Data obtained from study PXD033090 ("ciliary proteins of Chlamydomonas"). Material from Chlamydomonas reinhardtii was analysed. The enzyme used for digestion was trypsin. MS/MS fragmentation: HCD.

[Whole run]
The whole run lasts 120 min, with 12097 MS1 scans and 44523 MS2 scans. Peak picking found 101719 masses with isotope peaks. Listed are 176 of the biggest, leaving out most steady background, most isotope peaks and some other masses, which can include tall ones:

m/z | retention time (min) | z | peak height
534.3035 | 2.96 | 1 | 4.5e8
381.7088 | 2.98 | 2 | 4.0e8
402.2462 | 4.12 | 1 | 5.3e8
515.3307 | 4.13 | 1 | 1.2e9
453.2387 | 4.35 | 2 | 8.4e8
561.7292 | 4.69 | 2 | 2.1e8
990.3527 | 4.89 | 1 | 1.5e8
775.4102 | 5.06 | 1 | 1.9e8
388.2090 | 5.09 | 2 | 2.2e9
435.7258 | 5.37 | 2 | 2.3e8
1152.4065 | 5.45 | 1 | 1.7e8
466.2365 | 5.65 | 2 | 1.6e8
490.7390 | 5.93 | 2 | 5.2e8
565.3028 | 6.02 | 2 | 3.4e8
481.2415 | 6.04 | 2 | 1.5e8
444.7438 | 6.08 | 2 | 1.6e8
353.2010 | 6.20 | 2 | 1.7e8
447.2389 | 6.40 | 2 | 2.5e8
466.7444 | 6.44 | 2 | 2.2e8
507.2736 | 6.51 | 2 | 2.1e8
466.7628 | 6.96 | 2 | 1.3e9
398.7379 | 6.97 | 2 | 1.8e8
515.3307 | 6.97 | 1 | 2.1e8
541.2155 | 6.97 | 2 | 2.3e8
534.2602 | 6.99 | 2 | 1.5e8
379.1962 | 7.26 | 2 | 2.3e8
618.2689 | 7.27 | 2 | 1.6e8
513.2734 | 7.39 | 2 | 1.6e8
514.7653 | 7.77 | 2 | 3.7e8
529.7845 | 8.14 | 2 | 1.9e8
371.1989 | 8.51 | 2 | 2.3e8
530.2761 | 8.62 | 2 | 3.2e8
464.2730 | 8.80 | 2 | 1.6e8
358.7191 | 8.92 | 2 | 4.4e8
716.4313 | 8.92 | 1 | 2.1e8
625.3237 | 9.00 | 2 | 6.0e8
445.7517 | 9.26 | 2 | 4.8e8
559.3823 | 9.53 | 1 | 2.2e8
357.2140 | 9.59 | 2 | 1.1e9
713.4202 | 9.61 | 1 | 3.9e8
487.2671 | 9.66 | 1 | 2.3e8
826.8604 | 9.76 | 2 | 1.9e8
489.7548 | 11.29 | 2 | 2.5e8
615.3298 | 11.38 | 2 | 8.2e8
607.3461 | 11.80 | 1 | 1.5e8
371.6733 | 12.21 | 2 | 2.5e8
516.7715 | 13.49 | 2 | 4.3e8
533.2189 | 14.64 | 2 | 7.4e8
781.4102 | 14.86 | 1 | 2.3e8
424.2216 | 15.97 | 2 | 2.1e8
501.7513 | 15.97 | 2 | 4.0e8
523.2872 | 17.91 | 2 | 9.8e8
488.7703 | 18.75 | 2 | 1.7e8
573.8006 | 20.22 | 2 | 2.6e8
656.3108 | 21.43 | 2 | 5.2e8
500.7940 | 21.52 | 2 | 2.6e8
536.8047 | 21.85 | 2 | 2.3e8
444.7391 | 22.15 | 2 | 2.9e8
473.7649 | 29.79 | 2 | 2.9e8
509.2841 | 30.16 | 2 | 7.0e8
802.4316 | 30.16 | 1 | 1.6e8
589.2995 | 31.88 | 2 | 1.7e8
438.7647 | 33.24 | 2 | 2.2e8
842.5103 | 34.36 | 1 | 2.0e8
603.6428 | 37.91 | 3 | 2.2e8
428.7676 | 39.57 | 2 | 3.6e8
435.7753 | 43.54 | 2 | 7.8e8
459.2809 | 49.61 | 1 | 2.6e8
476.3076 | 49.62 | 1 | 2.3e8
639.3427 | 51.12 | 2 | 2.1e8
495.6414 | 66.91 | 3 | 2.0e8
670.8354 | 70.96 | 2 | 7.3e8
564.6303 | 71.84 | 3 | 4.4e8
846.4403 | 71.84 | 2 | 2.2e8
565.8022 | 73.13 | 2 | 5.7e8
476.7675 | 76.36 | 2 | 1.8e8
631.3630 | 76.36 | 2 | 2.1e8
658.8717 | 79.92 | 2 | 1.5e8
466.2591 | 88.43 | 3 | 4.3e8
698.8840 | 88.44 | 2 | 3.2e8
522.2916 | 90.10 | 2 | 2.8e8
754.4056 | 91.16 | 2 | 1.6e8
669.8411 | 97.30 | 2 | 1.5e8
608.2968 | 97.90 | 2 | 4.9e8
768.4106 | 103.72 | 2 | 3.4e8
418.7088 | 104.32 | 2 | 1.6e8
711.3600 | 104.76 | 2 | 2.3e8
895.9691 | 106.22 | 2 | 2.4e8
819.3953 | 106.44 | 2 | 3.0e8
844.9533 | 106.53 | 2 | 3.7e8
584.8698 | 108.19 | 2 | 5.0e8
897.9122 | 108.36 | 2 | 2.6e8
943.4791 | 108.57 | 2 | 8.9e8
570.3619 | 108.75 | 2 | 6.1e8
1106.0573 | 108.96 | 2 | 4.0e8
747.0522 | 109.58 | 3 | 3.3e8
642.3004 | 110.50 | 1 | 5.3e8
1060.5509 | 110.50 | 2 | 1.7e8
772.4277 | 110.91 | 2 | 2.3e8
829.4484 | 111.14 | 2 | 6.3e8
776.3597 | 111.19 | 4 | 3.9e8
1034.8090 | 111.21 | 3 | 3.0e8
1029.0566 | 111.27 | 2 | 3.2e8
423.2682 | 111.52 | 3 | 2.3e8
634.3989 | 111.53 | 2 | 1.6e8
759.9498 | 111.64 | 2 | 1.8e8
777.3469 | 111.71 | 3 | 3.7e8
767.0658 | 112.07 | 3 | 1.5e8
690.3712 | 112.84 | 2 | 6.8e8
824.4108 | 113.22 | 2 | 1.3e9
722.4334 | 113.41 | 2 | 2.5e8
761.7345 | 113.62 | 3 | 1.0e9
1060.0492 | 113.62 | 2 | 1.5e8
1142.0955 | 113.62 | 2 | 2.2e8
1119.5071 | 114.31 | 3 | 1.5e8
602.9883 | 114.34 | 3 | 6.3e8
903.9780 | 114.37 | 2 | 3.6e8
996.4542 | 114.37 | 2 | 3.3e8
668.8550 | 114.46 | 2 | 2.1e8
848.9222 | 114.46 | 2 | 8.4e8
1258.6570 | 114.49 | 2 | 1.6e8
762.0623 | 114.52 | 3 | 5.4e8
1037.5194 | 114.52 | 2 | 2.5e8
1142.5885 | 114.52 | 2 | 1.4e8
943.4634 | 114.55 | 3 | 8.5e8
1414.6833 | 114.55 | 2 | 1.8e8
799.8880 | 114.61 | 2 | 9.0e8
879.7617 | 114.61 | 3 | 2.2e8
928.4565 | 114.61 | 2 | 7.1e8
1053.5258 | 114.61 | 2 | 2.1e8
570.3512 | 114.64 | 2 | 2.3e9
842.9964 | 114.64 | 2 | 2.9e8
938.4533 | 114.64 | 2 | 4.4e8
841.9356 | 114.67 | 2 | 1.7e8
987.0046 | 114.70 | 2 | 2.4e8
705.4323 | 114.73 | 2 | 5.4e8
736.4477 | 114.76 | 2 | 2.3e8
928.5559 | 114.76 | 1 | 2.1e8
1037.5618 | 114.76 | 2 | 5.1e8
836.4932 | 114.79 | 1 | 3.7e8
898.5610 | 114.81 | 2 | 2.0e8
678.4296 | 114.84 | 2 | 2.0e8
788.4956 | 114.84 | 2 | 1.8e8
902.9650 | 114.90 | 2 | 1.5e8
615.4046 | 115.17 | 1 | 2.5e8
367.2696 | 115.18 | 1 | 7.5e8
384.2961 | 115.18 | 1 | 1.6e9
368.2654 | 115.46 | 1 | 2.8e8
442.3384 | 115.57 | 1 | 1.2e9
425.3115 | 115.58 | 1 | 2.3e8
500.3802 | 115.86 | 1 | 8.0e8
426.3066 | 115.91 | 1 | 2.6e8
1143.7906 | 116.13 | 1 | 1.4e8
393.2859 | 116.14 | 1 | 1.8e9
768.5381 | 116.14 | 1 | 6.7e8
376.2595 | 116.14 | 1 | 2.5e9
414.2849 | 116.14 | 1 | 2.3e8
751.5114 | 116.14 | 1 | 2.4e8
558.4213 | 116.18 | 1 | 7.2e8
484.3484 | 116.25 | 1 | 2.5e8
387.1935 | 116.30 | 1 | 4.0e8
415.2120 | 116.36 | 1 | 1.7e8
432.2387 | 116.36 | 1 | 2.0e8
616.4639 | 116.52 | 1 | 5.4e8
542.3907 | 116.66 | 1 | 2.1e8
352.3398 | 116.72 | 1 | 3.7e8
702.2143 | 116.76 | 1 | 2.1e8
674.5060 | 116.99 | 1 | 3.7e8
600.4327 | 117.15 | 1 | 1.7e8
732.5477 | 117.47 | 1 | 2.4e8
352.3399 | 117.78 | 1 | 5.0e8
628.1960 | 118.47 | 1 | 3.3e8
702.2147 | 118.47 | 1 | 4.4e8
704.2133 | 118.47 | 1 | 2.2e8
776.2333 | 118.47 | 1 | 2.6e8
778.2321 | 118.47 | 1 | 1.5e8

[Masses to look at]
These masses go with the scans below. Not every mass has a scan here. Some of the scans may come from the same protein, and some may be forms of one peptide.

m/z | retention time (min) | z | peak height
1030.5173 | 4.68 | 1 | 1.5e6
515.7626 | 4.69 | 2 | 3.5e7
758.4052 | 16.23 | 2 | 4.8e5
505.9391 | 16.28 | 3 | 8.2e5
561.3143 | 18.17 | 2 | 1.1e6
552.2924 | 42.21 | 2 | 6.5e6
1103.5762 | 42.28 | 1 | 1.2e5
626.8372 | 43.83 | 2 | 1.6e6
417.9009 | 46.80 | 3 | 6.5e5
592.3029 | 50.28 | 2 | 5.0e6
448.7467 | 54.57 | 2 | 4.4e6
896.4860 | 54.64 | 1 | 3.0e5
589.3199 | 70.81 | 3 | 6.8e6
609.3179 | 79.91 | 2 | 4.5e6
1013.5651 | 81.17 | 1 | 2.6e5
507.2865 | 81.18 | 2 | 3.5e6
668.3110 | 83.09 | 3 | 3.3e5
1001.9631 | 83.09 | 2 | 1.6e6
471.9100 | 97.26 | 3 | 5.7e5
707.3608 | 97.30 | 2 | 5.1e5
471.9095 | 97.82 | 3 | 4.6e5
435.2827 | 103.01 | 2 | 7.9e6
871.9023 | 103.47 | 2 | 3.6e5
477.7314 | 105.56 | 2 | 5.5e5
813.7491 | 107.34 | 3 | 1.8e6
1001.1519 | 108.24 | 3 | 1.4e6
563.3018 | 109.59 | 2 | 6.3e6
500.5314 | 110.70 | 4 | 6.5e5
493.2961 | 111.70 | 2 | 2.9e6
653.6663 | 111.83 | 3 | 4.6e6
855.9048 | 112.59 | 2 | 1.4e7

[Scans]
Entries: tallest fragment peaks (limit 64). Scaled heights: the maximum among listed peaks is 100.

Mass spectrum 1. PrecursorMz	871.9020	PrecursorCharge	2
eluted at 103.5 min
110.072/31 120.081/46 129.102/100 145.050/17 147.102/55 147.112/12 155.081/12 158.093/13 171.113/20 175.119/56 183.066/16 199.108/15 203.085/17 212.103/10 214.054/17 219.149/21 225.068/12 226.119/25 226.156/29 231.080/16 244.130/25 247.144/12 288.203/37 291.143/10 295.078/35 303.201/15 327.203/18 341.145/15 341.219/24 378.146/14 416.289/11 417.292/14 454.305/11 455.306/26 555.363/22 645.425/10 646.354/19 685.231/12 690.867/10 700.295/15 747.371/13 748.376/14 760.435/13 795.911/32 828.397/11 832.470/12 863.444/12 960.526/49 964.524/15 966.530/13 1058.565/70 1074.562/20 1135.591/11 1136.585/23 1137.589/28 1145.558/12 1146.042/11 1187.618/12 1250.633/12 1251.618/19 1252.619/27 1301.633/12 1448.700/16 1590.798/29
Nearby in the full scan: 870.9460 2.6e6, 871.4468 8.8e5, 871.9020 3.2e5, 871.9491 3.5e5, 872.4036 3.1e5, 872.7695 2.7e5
Possible identities:
1. M[Oxidation]M[Oxidation]FNEPENYGPLIR | 0.99
From: Nuclear gene (Q39605)
Labelled peaks: y1 (175.119); y2 (288.203); y5 (555.363); y7 (832.470); y9 (1058.565); y10 (1187.618); y11 (1301.633); y12 (1448.700); b2 (295.078); b5 (685.231); y1-NH3 (158.093); b2-CH4SO (231.080); b3-CH4SO (378.146); int. NEP (341.145); imm. F (120.081)

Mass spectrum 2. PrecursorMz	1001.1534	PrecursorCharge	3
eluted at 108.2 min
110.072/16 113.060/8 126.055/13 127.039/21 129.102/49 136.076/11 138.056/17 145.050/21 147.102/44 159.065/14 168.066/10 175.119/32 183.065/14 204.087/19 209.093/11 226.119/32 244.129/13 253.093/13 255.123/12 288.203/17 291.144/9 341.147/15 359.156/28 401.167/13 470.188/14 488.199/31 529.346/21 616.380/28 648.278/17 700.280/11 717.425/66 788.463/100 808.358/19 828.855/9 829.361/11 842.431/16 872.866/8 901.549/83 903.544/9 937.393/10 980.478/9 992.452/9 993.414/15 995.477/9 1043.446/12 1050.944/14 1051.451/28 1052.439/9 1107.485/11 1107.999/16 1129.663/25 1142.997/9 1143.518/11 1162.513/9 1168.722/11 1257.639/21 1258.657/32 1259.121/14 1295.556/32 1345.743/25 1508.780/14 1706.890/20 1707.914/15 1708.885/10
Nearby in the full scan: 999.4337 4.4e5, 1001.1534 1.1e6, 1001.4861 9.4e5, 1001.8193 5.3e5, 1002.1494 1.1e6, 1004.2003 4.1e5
Possible identities:
1. DKDEPDTNKHDPTYSEEVLATSGALLR | 0.99
From: Nuclear gene (Q39605)
Labelled peaks: y1 (175.119); y2 (288.203); y5 (529.346); y6 (616.380); y7 (717.425); y8 (788.463); y9 (901.549); y11 (1129.663); y13 (1345.743); y14 (1508.780); y16 (1706.890); y23 2+ (1257.639); b2 (244.129); b3 (359.156); b4 (488.199); b6 (700.280); b7 2+ (401.167); b9 (1043.446); b11 (1295.556); b11 2+ (648.278); b14 2+ (828.855); b18 2+ (1050.944); b19 2+ (1107.485); b20 2+ (1142.997); b2-H2O (226.119); b3-H2O (341.147); b4-H2O (470.188); b10-H2O (1162.513); precursor-NH3 3+ (995.477); int. HD (253.093); imm. H (110.072); imm. Y (136.076); b14 2+ M+1 (829.361); b18 2+ M+1 (1051.451)

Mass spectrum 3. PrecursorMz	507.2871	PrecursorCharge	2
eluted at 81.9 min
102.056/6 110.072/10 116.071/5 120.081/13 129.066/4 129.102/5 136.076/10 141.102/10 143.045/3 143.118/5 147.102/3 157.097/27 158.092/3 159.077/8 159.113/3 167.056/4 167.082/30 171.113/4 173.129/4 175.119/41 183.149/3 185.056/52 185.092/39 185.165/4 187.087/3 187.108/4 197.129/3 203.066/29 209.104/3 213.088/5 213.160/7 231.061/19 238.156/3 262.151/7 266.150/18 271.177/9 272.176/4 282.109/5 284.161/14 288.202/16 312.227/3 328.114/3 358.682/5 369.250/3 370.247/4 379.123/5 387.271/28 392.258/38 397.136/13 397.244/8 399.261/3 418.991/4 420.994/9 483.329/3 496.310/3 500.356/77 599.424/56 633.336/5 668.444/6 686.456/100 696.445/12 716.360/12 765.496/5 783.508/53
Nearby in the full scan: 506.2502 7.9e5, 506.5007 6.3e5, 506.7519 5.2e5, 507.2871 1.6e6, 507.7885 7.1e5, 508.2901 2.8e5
Possible identities:
1. DDPSVLVLR | 0.99
From: Nuclear gene (Q39605)
Labelled peaks: y1 (175.119); y2 (288.202); y3 (387.271); y4 (500.356); y5 (599.424); y6 (686.456); y7 (783.508); y7 2+ (392.258); b2 (231.061); b3 (328.114); y1-NH3 (158.092); y2-NH3 (271.177); y3-NH3 (370.247); y4-NH3 (483.329); y6-H2O (668.444); y7-H2O (765.496); b4-H2O (397.136); a2 (203.066); int. PS-CO (157.097); int. SV-CO (159.113); int. PS-H2O (167.082); int. PS (185.092); int. VL-CO (185.165); int. SV (187.108); int. DP (213.088); int. VL (213.160); int. PSV-H2O (266.150); int. PSV (284.161); int. VLV (312.227); int. PSVL (397.244); int. SVLV (399.261); int. PSVLV (496.310)

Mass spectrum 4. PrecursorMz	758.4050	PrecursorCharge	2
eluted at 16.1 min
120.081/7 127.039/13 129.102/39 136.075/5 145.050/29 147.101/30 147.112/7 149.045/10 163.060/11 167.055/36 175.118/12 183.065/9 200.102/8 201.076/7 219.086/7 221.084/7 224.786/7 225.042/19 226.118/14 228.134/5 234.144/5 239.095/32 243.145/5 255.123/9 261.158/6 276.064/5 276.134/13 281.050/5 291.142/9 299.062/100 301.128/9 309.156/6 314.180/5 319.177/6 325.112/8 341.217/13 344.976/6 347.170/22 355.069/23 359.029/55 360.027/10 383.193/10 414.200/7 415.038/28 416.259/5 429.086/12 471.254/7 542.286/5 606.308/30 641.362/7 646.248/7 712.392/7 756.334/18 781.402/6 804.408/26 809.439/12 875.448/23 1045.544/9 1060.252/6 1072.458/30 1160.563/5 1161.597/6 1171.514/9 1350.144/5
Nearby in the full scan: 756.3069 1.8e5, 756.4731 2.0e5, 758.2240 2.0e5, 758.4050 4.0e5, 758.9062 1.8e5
Possible identities:
1. KNLDAVAPTPSTSSK | 0.99
From: Nuclear gene (Q39605)
Labelled peaks: y1 (147.112); y2 (234.144); y6 (606.308); y8 (804.408); y9 (875.448); y11 (1045.544); y12 (1160.563); b2 (243.145); b4 (471.254); b5 (542.286); b6 (641.362); b7 (712.392); b8 (809.439); y1-H2O (129.102); b2-NH3 (226.118)

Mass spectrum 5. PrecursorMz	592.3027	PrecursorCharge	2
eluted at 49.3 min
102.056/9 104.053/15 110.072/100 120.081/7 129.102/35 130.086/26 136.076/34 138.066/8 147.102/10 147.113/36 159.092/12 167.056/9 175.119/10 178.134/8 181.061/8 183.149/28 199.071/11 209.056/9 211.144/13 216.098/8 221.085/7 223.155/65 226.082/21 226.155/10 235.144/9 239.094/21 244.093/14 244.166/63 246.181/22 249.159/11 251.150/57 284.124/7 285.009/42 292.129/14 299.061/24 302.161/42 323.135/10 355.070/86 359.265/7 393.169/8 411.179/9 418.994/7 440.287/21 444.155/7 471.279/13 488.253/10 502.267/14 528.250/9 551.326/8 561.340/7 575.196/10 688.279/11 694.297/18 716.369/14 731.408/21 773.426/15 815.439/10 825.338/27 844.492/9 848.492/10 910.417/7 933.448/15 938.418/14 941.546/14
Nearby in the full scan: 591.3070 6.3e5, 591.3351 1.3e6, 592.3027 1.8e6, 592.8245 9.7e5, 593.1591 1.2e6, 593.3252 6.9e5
Possible identities:
1. HLC[Carbamidomethyl]PDAMLVK | 0.99
From: Nuclear gene (Q39605)
Labelled peaks: y1 (147.113); y2 (246.181); y3 (359.265); y5 (561.340); y7 (773.426); y8 (933.448); b2 (251.150); b3 (411.179); b6 (694.297); b7 (825.338); b8 (938.418); y1-H2O (129.102); y1-NH3 (130.086); b3-H2O (393.169); a2 (223.155); int. PDA (284.124); int. C[Carbamidomethyl]PDA (444.155); int. PDAML (528.250); imm. M (104.053); imm. H (110.072)

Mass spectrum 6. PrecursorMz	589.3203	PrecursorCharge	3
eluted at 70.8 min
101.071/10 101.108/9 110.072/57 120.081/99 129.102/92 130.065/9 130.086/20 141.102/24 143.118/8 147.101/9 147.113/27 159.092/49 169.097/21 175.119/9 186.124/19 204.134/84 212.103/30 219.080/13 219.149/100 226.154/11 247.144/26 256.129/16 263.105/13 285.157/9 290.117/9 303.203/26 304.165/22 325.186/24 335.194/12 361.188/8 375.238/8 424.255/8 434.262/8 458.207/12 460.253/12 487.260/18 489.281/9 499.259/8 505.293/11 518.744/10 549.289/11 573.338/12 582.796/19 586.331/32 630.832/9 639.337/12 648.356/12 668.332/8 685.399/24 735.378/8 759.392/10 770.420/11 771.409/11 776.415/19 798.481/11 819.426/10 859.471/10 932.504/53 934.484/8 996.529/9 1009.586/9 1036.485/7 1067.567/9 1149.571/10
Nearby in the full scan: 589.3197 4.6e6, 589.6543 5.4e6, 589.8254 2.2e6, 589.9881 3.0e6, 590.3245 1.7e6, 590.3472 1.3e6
Possible identities:
1. KPASMALAHQELWVGK | 0.99
From: Nuclear gene (Q39605)
Labelled peaks: y1 (147.113); y2 (204.134); y3 (303.203); y4 (489.281); y7 (859.471); y8 (996.529); y9 (1067.567); y13 2+ (735.378); y15 2+ (819.426); b2 (226.154); b8 (770.420); b11 2+ (582.796); b12 2+ (639.337); y1-H2O (129.102); y1-NH3 (130.086); y2-H2O (186.124); b12-NH3 2+ (630.832); a1 (101.108); int. PAS (256.129); int. ASM (290.117); int. PASMA (458.207); imm. Q (101.071); imm. H (110.072); imm. W (159.092)
Probable co-eluting peptide: FVGVQVDVTSK (2+), giving b2 (247.144); b3 (304.165); y3 (335.194); y4 (434.262); y5 (549.289); y6 (648.356); y7 (776.415); y9 (932.504)

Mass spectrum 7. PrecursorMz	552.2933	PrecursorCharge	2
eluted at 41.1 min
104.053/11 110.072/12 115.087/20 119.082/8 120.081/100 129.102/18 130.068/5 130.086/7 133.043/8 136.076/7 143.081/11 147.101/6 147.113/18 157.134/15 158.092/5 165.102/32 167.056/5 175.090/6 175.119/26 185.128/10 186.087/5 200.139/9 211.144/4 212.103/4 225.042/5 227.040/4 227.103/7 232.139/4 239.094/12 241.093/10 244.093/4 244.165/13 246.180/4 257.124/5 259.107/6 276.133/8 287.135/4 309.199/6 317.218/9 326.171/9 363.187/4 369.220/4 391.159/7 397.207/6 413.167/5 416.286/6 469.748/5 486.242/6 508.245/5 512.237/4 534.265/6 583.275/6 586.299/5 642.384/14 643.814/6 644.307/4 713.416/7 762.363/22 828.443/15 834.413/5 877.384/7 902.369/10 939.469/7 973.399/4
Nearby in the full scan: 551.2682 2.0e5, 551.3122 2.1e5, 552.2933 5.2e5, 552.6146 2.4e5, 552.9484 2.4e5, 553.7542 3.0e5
Possible identities:
1. FQDAPEVAVK | 0.99
From: Nuclear gene (Q39605)
Labelled peaks: y1 (147.113); y2 (246.180); y3 (317.218); y4 (416.286); y6 (642.384); y7 (713.416); y8 (828.443); b2 (276.133); b3 (391.159); y1-H2O (129.102); y1-NH3 (130.086); y9-H2O 2+ (469.748); b2-NH3 (259.107); int. PEV (326.171); int. APEV (397.207); int. DAPE (413.167); imm. F (120.081)

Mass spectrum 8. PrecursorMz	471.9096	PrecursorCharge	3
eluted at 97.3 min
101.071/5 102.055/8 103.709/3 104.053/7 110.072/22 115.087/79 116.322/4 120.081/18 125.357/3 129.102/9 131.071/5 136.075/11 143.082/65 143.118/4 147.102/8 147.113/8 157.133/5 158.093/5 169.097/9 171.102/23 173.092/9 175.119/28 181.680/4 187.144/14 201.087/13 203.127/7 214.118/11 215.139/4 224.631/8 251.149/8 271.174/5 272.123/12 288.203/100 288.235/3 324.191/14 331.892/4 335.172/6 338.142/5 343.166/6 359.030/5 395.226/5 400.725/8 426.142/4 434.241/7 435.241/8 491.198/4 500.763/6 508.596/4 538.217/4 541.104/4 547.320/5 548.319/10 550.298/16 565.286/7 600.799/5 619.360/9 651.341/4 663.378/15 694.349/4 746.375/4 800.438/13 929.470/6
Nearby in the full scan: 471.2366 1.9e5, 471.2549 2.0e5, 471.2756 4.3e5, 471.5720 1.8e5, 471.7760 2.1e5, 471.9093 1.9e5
Possible identities:
1. AAAAEAEHLFDLR | 0.99
From: Nuclear gene (Q39605)
Labelled peaks: y1 (175.119); y2 (288.203); y4 (550.298); y5 (663.378); y6 (800.438); y6 2+ (400.725); y7 (929.470); y8 2+ (500.763); y9 2+ (565.286); y10 2+ (600.799); b2 (143.082); b3 (214.118); y1-NH3 (158.093); y2-NH3 (271.174); a2 (115.087); int. AE-CO (173.092); int. AE (201.087); int. HL (251.149); int. AAE (272.123); imm. E (102.055); imm. H (110.072); imm. F (120.081)

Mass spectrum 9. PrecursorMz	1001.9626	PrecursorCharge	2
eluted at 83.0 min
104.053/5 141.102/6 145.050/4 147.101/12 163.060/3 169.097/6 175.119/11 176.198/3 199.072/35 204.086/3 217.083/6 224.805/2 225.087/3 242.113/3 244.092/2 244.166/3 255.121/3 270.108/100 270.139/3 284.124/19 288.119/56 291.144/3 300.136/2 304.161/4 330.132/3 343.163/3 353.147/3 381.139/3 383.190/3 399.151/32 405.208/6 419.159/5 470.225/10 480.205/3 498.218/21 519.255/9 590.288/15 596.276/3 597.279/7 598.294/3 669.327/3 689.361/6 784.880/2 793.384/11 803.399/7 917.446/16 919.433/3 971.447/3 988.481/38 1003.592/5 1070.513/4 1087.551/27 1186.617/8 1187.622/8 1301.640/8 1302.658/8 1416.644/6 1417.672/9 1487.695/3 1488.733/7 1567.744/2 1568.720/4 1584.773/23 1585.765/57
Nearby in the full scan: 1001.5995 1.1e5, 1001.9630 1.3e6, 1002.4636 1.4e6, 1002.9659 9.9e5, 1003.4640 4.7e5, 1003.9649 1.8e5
Possible identities:
1. DTAMPADDVVANNVANTER | 0.99
From: Nuclear gene (Q39605)
Labelled peaks: y1 (175.119); y2 (304.161); y3 (405.208); y4 (519.255); y5 (590.288); y6 (689.361); y7 (803.399); y8 (917.446); y9 (988.481); y10 (1087.551); y11 (1186.617); y12 (1301.640); y14 (1487.695); y15 (1584.773); b2 (217.083); b3 (288.119); b4 (419.159); y9-NH3 (971.447); y10-NH3 (1070.513); y15-NH3 (1567.744); b2-H2O (199.072); b3-H2O (270.108); int. PA-CO (141.102); int. PA (169.097); int. PAD (284.124); int. AMP (300.136); int. DDV (330.132); int. PADD (399.151); int. PADDV (498.218); imm. M (104.053); y11 M+1 (1187.622)

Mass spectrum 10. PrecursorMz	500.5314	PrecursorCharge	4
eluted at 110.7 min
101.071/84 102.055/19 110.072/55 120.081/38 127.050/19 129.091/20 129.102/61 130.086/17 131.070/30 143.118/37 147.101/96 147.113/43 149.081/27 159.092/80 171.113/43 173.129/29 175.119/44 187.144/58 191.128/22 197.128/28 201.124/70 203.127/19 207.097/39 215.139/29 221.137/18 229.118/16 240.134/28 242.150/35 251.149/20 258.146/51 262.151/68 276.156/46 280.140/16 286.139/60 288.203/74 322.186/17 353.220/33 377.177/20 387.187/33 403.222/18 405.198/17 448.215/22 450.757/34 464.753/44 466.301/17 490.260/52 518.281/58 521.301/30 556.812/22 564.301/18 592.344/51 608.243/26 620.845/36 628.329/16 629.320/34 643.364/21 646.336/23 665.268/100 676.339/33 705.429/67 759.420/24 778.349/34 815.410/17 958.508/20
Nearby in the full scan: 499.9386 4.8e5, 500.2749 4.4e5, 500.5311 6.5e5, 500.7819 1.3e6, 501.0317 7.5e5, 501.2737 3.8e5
Possible identities:
1. LGDLAAHLHLAQLQLEEK | 0.99
From: Cilia- and flagella-associated protein 157 (CHLRE_08g358528v5, A0A2K3DG57)
Labelled peaks: y1 (147.113); y2 (276.156); y3 (405.198); y4 (518.281); y5 (646.336); y6 (759.420); y8 (958.508); b2 (171.113); b3 (286.139); b9 2+ (464.753); b10 2+ (521.301); b11 2+ (556.812); b12 2+ (620.845); y1-H2O (129.102); y1-NH3 (130.086); y3-H2O (387.187); y5-H2O (628.329); y5-NH3 (629.320); a2 (143.118); a3 (258.146); int. AAH (280.140); int. AHL (322.186); imm. Q (101.071); imm. E (102.055); imm. H (110.072)

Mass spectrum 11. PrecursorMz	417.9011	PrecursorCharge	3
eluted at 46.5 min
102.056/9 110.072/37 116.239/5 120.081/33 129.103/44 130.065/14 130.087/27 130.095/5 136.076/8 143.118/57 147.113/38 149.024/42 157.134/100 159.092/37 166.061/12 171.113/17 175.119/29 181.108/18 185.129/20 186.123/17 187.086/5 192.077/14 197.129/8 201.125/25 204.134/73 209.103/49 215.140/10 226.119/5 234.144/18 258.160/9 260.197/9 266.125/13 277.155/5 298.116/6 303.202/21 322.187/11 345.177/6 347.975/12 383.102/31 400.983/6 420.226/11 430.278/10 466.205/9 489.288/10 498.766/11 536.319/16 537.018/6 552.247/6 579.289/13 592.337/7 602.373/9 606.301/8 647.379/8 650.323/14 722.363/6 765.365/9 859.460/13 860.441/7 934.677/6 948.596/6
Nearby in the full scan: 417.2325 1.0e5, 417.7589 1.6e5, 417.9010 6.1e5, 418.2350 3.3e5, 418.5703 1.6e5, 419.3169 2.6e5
Compared with scan 6, this peptide measures about 514.26 Da lighter. The peaks in common include that scan's y1, y2, y3, y4 and y7.
Possible identities:
1. ALAHQELWVGK | 0.99
From: Nuclear gene (Q39605)
Labelled peaks: y1 (147.113); y2 (204.134); y3 (303.202); y4 (489.288); y5 (602.373); y7 (859.460); y8 2+ (498.766); b2 (185.129); b6 (650.323); y1-H2O (129.103); y1-NH3 (130.087); y2-H2O (186.123); a2 (157.134); int. LAH (322.187); int. AHQE (466.205); imm. E (102.056); imm. H (110.072); imm. W (159.092)

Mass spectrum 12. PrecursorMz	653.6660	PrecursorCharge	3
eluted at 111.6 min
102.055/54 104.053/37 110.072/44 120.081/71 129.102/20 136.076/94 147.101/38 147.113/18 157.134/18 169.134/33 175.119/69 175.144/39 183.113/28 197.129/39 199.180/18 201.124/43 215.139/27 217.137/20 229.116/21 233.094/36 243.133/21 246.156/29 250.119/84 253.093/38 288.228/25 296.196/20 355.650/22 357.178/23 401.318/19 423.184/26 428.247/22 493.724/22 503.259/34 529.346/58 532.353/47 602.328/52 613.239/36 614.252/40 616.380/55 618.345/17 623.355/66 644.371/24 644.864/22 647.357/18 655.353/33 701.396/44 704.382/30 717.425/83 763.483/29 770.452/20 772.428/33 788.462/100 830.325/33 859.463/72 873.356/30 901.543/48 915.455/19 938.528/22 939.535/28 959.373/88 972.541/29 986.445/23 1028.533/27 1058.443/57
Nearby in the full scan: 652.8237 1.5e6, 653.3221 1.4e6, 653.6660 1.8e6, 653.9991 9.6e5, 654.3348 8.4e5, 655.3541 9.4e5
Against scan 2, the neutral mass is about 1042.46 Da lighter. Shared peaks include scan 2's y1, y5, y6, y7, y8 and y9. Shifted by that mass: scan 2's b11 to 253.093 (b2 here).
Possible identities:
1. HDPTYSEEVLATSGALLR | 0.99
From: Nuclear gene (Q39605)
Labelled peaks: y1 (175.119); y5 (529.346); y6 (616.380); y7 (717.425); y8 (788.462); y9 (901.543); b2 (253.093); b5 (614.252); b7 (830.325); b8 (959.373); b9 (1058.443); y8-H2O (770.452); imm. E (102.055); imm. H (110.072); imm. Y (136.076)

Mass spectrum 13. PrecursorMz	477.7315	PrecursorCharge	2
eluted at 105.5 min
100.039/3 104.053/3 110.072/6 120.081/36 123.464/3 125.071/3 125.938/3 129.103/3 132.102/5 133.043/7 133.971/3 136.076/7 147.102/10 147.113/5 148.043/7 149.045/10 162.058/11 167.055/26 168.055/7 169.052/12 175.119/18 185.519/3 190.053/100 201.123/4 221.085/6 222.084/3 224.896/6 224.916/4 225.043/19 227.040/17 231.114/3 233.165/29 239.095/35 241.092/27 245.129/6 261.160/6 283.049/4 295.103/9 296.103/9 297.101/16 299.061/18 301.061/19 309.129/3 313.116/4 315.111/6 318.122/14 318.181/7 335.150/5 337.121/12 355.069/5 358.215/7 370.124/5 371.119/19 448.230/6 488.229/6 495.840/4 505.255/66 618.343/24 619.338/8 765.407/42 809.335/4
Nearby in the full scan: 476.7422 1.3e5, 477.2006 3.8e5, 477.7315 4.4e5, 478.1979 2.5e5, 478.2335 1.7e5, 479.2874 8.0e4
Possible identities:
1. [Acetyl]-M[Oxidation]FIGLC[Carbamidomethyl]R | 0.99
From: Nuclear gene (Q39605)
Labelled peaks: y1 (175.119); y2 (335.150); y3 (448.230); y4 (505.255); y5 (618.343); y6 (765.407); b1 (190.053); b2 (337.121); y2-NH3 (318.122); y4-NH3 (488.229); a1 (162.058); a2 (309.129); int. FI-CO (233.165); int. FI (261.160); int. FIG (318.181); imm. M (104.053); imm. F (120.081); imm. C(cam) (133.043)

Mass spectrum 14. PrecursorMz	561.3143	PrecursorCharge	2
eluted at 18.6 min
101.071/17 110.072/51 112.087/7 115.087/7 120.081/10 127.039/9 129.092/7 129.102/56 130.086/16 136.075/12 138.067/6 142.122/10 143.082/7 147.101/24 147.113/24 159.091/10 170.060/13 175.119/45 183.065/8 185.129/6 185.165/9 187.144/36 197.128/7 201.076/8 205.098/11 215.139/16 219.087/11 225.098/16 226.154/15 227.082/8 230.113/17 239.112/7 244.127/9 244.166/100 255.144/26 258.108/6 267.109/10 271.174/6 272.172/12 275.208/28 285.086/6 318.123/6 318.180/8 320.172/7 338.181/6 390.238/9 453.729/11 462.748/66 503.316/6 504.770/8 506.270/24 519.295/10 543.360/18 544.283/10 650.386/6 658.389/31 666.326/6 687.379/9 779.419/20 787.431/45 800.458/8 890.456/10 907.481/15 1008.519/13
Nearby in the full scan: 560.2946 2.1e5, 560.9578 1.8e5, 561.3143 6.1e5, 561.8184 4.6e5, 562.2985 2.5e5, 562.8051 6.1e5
Possible identities:
1. ITQEFLDKK | 0.99
From: Cilia- and flagella-associated protein 157 (CHLRE_08g358528v5, A0A2K3DG57)
Labelled peaks: y1 (147.113); y2 (275.208); y3 (390.238); y4 (503.316); y5 (650.386); y6 (779.419); y7 (907.481); y8 (1008.519); y8 2+ (504.770); b2 (215.139); y1-H2O (129.102); y1-NH3 (130.086); y7-NH3 (890.456); b2-H2O (197.128); a2 (187.144); imm. Q (101.071); imm. F (120.081)

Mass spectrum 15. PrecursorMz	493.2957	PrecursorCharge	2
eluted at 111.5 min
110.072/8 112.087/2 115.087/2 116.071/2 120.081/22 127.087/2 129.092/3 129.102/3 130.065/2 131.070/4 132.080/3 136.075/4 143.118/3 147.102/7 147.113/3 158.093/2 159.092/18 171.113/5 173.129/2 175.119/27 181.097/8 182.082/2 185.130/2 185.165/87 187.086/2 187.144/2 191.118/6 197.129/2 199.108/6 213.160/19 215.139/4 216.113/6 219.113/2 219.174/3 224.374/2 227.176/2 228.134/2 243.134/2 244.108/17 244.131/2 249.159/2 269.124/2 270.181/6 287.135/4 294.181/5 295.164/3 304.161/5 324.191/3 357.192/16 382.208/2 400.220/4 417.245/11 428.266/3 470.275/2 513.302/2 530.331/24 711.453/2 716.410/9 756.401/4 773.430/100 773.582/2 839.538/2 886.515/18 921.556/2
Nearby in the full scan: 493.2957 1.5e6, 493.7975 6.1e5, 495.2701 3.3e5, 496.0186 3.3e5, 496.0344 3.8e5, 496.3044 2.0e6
Possible identities:
1. VLGWLLER | 0.99
From: Cilia- and flagella-associated protein 157 (CHLRE_08g358528v5, A0A2K3DG57)
Labelled peaks: y1 (175.119); y2 (304.161); y3 (417.245); y4 (530.331); y5 (716.410); y6 (773.430); y7 (886.515); b2 (213.160); b3 (270.181); y1-NH3 (158.093); y2-NH3 (287.135); y3-NH3 (400.220); y4-NH3 (513.302); y6-NH3 (756.401); a2 (185.165); int. LG-CO (143.118); int. LG (171.113); int. LE-CO (215.139); int. GW-CO (216.113); int. LL (227.176); int. LE (243.134); int. GW (244.108); int. LGW (357.192); int. LGWL (470.275); imm. R-NH3 (112.087); imm. W (159.092)

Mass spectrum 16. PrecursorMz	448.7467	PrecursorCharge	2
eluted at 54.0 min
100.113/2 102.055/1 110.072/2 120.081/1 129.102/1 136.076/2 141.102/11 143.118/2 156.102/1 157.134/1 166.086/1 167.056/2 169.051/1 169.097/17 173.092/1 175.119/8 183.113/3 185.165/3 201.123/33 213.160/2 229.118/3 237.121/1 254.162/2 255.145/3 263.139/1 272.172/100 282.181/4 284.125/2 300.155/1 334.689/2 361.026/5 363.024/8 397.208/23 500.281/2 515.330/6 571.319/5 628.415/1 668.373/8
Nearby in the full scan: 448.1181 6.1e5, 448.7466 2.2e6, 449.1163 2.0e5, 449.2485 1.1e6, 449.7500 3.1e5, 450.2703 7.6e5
Possible identities:
1. DLPAIDPR | 0.99
From: Nuclear gene (Q39605)
Labelled peaks: y1 (175.119); y2 (272.172); y4 (500.281); y5 (571.319); y6 (668.373); y6 2+ (334.689); b2 (229.118); b4 (397.208); y2-H2O (254.162); y2-NH3 (255.145); a2 (201.123); int. PA-CO (141.102); int. PA (169.097); int. LPA (282.181); int. AID (300.155)

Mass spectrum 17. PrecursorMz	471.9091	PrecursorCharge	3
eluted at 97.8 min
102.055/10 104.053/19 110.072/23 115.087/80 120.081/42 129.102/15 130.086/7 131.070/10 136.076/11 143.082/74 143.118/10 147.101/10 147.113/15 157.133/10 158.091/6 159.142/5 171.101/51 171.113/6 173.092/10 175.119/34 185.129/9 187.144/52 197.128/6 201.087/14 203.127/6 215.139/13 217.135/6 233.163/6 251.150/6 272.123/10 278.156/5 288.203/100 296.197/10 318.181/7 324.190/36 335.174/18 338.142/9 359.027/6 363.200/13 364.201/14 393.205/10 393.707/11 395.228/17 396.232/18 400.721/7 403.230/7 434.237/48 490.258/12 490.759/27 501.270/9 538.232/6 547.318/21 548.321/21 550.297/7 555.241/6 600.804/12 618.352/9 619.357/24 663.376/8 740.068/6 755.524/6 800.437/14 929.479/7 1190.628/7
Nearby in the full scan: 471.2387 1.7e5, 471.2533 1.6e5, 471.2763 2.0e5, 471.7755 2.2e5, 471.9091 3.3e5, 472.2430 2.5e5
The same precursor as scan 8. Recurring here: that scan's y1, y2, y4, y5, y6, y6 2+, y7 and y10 2+.
Possible identities:
1. AAAAEAEHLFDLR | 0.99
From: Nuclear gene (Q39605)
Labelled peaks: y1 (175.119); y2 (288.203); y3 (403.230); y4 (550.297); y5 (663.376); y6 (800.437); y6 2+ (400.721); y7 (929.479); y10 2+ (600.804); b2 (143.082); y1-NH3 (158.091); a2 (115.087); int. AAE (272.123); imm. E (102.055); imm. H (110.072); imm. F (120.081)

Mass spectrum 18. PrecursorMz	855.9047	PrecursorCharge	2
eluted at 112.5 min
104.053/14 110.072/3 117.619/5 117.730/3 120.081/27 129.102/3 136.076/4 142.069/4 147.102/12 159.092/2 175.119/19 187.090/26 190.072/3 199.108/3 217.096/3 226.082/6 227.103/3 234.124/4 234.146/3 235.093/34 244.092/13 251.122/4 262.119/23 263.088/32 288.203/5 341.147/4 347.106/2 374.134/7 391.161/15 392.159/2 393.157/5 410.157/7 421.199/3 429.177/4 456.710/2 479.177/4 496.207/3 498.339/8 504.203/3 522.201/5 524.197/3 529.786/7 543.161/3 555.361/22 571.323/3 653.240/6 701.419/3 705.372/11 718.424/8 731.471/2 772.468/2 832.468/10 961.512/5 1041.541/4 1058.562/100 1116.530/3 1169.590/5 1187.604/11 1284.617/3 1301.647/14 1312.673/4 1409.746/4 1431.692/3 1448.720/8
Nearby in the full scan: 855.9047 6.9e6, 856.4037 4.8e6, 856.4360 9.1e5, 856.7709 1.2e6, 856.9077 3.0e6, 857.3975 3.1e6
Against scan 1, the neutral mass is about 31.99 Da lighter. Shared peaks include scan 1's y1, y2, y5, y7, y9, y10, y11 and y12. Shifted by that mass: scan 1's b2 to 263.088, b5 to 653.240.
Possible identities:
1. MMFNEPENYGPLIR | 0.99
From: Nuclear gene (Q39605)
Labelled peaks: y1 (175.119); y2 (288.203); y4 (498.339); y5 (555.361); y6 (718.424); y7 (832.468); y8 (961.512); y9 (1058.562); y9 2+ (529.786); y10 (1187.604); y11 (1301.647); y12 (1448.720); b2 (263.088); b3 (410.157); b4 (524.197); b5 (653.240); y9-NH3 (1041.541); y10-H2O (1169.590); y11-NH3 (1284.617); y12-NH3 (1431.692); a2 (235.093); a4 (496.207); int. EP-CO (199.108); int. NE-H2O (226.082); int. EP (227.103); int. FN-CO (234.124); int. NE (244.092); int. FN (262.119); int. NEP (341.147); int. FNE (391.161); int. MFN (393.157); int. MFNE (522.201); imm. M (104.053); imm. F (120.081); imm. Y (136.076)

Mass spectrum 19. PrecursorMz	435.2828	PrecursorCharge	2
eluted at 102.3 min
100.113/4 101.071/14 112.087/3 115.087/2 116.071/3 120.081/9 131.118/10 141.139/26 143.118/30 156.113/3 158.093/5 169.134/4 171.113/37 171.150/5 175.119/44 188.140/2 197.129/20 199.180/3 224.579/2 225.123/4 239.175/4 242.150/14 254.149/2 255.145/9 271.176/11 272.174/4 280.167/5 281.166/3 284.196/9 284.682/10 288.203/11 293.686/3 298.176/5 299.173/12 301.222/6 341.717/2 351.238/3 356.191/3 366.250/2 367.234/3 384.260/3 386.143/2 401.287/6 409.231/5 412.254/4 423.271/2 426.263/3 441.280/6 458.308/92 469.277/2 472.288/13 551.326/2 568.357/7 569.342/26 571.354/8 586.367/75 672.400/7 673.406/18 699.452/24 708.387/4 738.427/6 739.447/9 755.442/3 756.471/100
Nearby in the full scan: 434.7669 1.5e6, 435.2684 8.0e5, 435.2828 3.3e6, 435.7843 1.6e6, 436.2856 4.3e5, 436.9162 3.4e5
Possible identities:
1. LGLQGLLR | 0.99
From: Nuclear gene (Q39605)
Labelled peaks: y1 (175.119); y2 (288.203); y3 (401.287); y4 (458.308); y5 (586.367); y5 2+ (293.686); y6 (699.452); y7 (756.471); b2 (171.113); b3 (284.196); b4 (412.254); b5 (469.277); y1-NH3 (158.093); y2-NH3 (271.176); y3-NH3 (384.260); y4-NH3 (441.280); y5-NH3 (569.342); y6-NH3 2+ (341.717); y7-NH3 (739.447); a2 (143.118); int. LQ (242.150); int. GLQ (299.173); int. GLQG (356.191); imm. Q (101.071); imm. R-NH3 (112.087)

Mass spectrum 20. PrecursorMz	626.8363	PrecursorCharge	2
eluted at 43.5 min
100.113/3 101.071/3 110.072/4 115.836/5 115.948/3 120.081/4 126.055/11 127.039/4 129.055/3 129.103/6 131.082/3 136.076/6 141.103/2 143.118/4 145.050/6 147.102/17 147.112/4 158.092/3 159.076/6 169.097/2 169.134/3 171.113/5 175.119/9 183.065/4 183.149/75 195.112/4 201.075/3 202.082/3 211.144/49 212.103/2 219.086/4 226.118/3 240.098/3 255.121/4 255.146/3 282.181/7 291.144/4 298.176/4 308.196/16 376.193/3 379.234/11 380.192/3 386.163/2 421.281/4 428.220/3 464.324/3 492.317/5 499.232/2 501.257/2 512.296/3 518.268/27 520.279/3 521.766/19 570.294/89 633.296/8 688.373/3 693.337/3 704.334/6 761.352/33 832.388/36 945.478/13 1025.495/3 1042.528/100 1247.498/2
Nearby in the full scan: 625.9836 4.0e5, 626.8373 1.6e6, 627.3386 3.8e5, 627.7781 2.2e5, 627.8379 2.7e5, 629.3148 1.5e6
Possible identities:
1. LPPLAGADAAGGSR | 0.99
From: Cilia- and flagella-associated protein 157 (CHLRE_08g358528v5, A0A2K3DG57)
Labelled peaks: y1 (175.119); y4 (376.193); y6 (518.268); y7 (633.296); y8 (704.334); y9 (761.352); y10 (832.388); y11 (945.478); y12 (1042.528); y12 2+ (521.766); y13 2+ (570.294); b2 (211.144); b3 (308.196); b4 (421.281); b5 (492.317); y1-NH3 (158.092); y12-NH3 (1025.495); a2 (183.149); a5 (464.324); int. PP (195.112); int. GGS (202.082); int. PLA (282.181); int. PPLA (379.234)

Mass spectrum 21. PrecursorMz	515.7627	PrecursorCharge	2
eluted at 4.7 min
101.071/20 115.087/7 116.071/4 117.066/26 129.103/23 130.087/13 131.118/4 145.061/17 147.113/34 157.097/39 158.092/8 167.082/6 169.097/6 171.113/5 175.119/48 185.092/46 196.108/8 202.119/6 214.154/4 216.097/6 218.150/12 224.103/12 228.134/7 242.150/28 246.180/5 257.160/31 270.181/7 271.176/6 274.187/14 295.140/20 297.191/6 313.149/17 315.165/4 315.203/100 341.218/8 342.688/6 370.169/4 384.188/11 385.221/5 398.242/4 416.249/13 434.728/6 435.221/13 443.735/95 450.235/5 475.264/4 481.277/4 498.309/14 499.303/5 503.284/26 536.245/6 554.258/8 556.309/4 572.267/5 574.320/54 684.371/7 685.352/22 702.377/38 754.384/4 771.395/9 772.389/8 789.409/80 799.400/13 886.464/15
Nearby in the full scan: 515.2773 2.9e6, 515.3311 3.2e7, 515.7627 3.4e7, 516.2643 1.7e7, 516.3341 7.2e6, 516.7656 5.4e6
Possible identities:
1. GSPSQASTPAK | 0.99
From: Nuclear gene (Q39605)
Labelled peaks: y1 (147.113); y2 (218.150); y3 (315.203); y4 (416.249); y5 (503.284); y6 (574.320); y7 (702.377); y8 (789.409); y9 (886.464); y9 2+ (443.735); b2 (145.061); y1-H2O (129.103); y1-NH3 (130.087); y3-H2O (297.191); y4-H2O (398.242); y6-H2O (556.309); y7-H2O (684.371); y7-NH3 (685.352); y7-H2O 2+ (342.688); y8-H2O (771.395); y8-NH3 (772.389); y9-H2O 2+ (434.728); y9-NH3 2+ (435.221); b3-H2O (224.103); a2 (117.066); int. SP-CO (157.097); int. SP-H2O (167.082); int. PA (169.097); int. SP (185.092); int. SQ (216.097); int. PSQ-H2O (295.140); int. PSQ (313.149); int. PSQA (384.188); int. PSQAST (572.267); imm. Q (101.071)

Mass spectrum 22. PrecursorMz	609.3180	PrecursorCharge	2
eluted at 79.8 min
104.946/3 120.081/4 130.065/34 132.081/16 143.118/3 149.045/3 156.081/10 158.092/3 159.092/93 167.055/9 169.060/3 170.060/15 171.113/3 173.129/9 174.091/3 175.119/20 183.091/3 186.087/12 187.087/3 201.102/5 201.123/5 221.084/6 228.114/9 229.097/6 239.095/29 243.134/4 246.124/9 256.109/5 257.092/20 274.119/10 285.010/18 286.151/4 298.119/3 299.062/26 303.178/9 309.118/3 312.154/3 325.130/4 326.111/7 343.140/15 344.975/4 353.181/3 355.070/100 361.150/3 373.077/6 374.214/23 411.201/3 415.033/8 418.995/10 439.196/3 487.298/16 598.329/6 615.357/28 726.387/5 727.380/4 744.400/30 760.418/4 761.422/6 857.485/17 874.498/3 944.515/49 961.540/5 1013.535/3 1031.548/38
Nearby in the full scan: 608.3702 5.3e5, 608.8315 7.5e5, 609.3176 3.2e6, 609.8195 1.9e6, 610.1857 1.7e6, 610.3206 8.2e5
Possible identities:
1. WSSLEQLAQR | 0.99
From: Nuclear gene (Q39605)
Labelled peaks: y1 (175.119); y2 (303.178); y3 (374.214); y4 (487.298); y5 (615.357); y6 (744.400); y7 (857.485); y8 (944.515); y9 (1031.548); b2 (274.119); b3 (361.150); y1-NH3 (158.092); y2-NH3 (286.151); y5-NH3 (598.329); y6-H2O (726.387); y6-NH3 (727.380); y9-H2O (1013.535); b2-H2O (256.109); b3-H2O (343.140); a2 (246.124); int. SL-CO (173.129); int. SL (201.123); int. LE (243.134); imm. W (159.092)

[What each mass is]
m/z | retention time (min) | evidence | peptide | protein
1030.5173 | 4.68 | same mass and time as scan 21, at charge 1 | GSPSQASTPAK | Nuclear gene (Q39605)
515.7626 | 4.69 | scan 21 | GSPSQASTPAK | Nuclear gene (Q39605)
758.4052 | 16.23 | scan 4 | KNLDAVAPTPSTSSK | Nuclear gene (Q39605)
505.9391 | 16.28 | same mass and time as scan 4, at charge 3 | KNLDAVAPTPSTSSK | Nuclear gene (Q39605)
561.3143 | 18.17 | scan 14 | ITQEFLDKK | Cilia- and flagella-associated protein 157 (A0A2K3DG57)
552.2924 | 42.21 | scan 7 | FQDAPEVAVK | Nuclear gene (Q39605)
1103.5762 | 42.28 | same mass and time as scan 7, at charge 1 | FQDAPEVAVK | Nuclear gene (Q39605)
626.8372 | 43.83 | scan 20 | LPPLAGADAAGGSR | Cilia- and flagella-associated protein 157 (A0A2K3DG57)
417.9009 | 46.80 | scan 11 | ALAHQELWVGK | Nuclear gene (Q39605)
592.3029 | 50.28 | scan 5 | HLC[Carbamidomethyl]PDAMLVK | Nuclear gene (Q39605)
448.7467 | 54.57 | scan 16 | DLPAIDPR | Nuclear gene (Q39605)
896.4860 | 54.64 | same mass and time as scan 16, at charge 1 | DLPAIDPR | Nuclear gene (Q39605)
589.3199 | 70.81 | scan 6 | KPASMALAHQELWVGK | Nuclear gene (Q39605)
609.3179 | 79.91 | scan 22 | WSSLEQLAQR | Nuclear gene (Q39605)
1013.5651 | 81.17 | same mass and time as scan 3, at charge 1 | DDPSVLVLR | Nuclear gene (Q39605)
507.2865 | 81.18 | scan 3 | DDPSVLVLR | Nuclear gene (Q39605)
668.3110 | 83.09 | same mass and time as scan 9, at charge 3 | DTAMPADDVVANNVANTER | Nuclear gene (Q39605)
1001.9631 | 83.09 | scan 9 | DTAMPADDVVANNVANTER | Nuclear gene (Q39605)
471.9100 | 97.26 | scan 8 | AAAAEAEHLFDLR | Nuclear gene (Q39605)
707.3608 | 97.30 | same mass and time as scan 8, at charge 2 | AAAAEAEHLFDLR | Nuclear gene (Q39605)
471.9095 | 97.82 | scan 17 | AAAAEAEHLFDLR | Nuclear gene (Q39605)
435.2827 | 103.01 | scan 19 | LGLQGLLR | Nuclear gene (Q39605)
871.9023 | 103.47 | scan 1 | M[Oxidation]M[Oxidation]FNEPENYGPLIR | Nuclear gene (Q39605)
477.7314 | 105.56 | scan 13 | [Acetyl]-M[Oxidation]FIGLC[Carbamidomethyl]R | Nuclear gene (Q39605)
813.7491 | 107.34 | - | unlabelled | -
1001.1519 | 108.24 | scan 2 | DKDEPDTNKHDPTYSEEVLATSGALLR | Nuclear gene (Q39605)
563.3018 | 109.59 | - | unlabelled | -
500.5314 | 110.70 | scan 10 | LGDLAAHLHLAQLQLEEK | Cilia- and flagella-associated protein 157 (A0A2K3DG57)
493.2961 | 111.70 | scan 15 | VLGWLLER | Cilia- and flagella-associated protein 157 (A0A2K3DG57)
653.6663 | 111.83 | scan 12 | HDPTYSEEVLATSGALLR | Nuclear gene (Q39605)
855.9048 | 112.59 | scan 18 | MMFNEPENYGPLIR | Nuclear gene (Q39605)

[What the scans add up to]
- Scans 1, 2, 3, 4, 5, 6, 7, 8, 9, 11, 12, 13, 16, 17, 18, 19, 21 and 22: 16 peptides of Nuclear gene (Q39605). These scans cover residues 1-7, 10-35, 56-68, 122-158, 171-202, 311-328 and 361-404 of its 432 residues.
- Scans 10, 14, 15 and 20: 4 peptides of Cilia- and flagella-associated protein 157 (CHLRE_08g358528v5, A0A2K3DG57). These scans cover residues 141-149, 306-323, 384-397 and 434-441 of its 697 residues.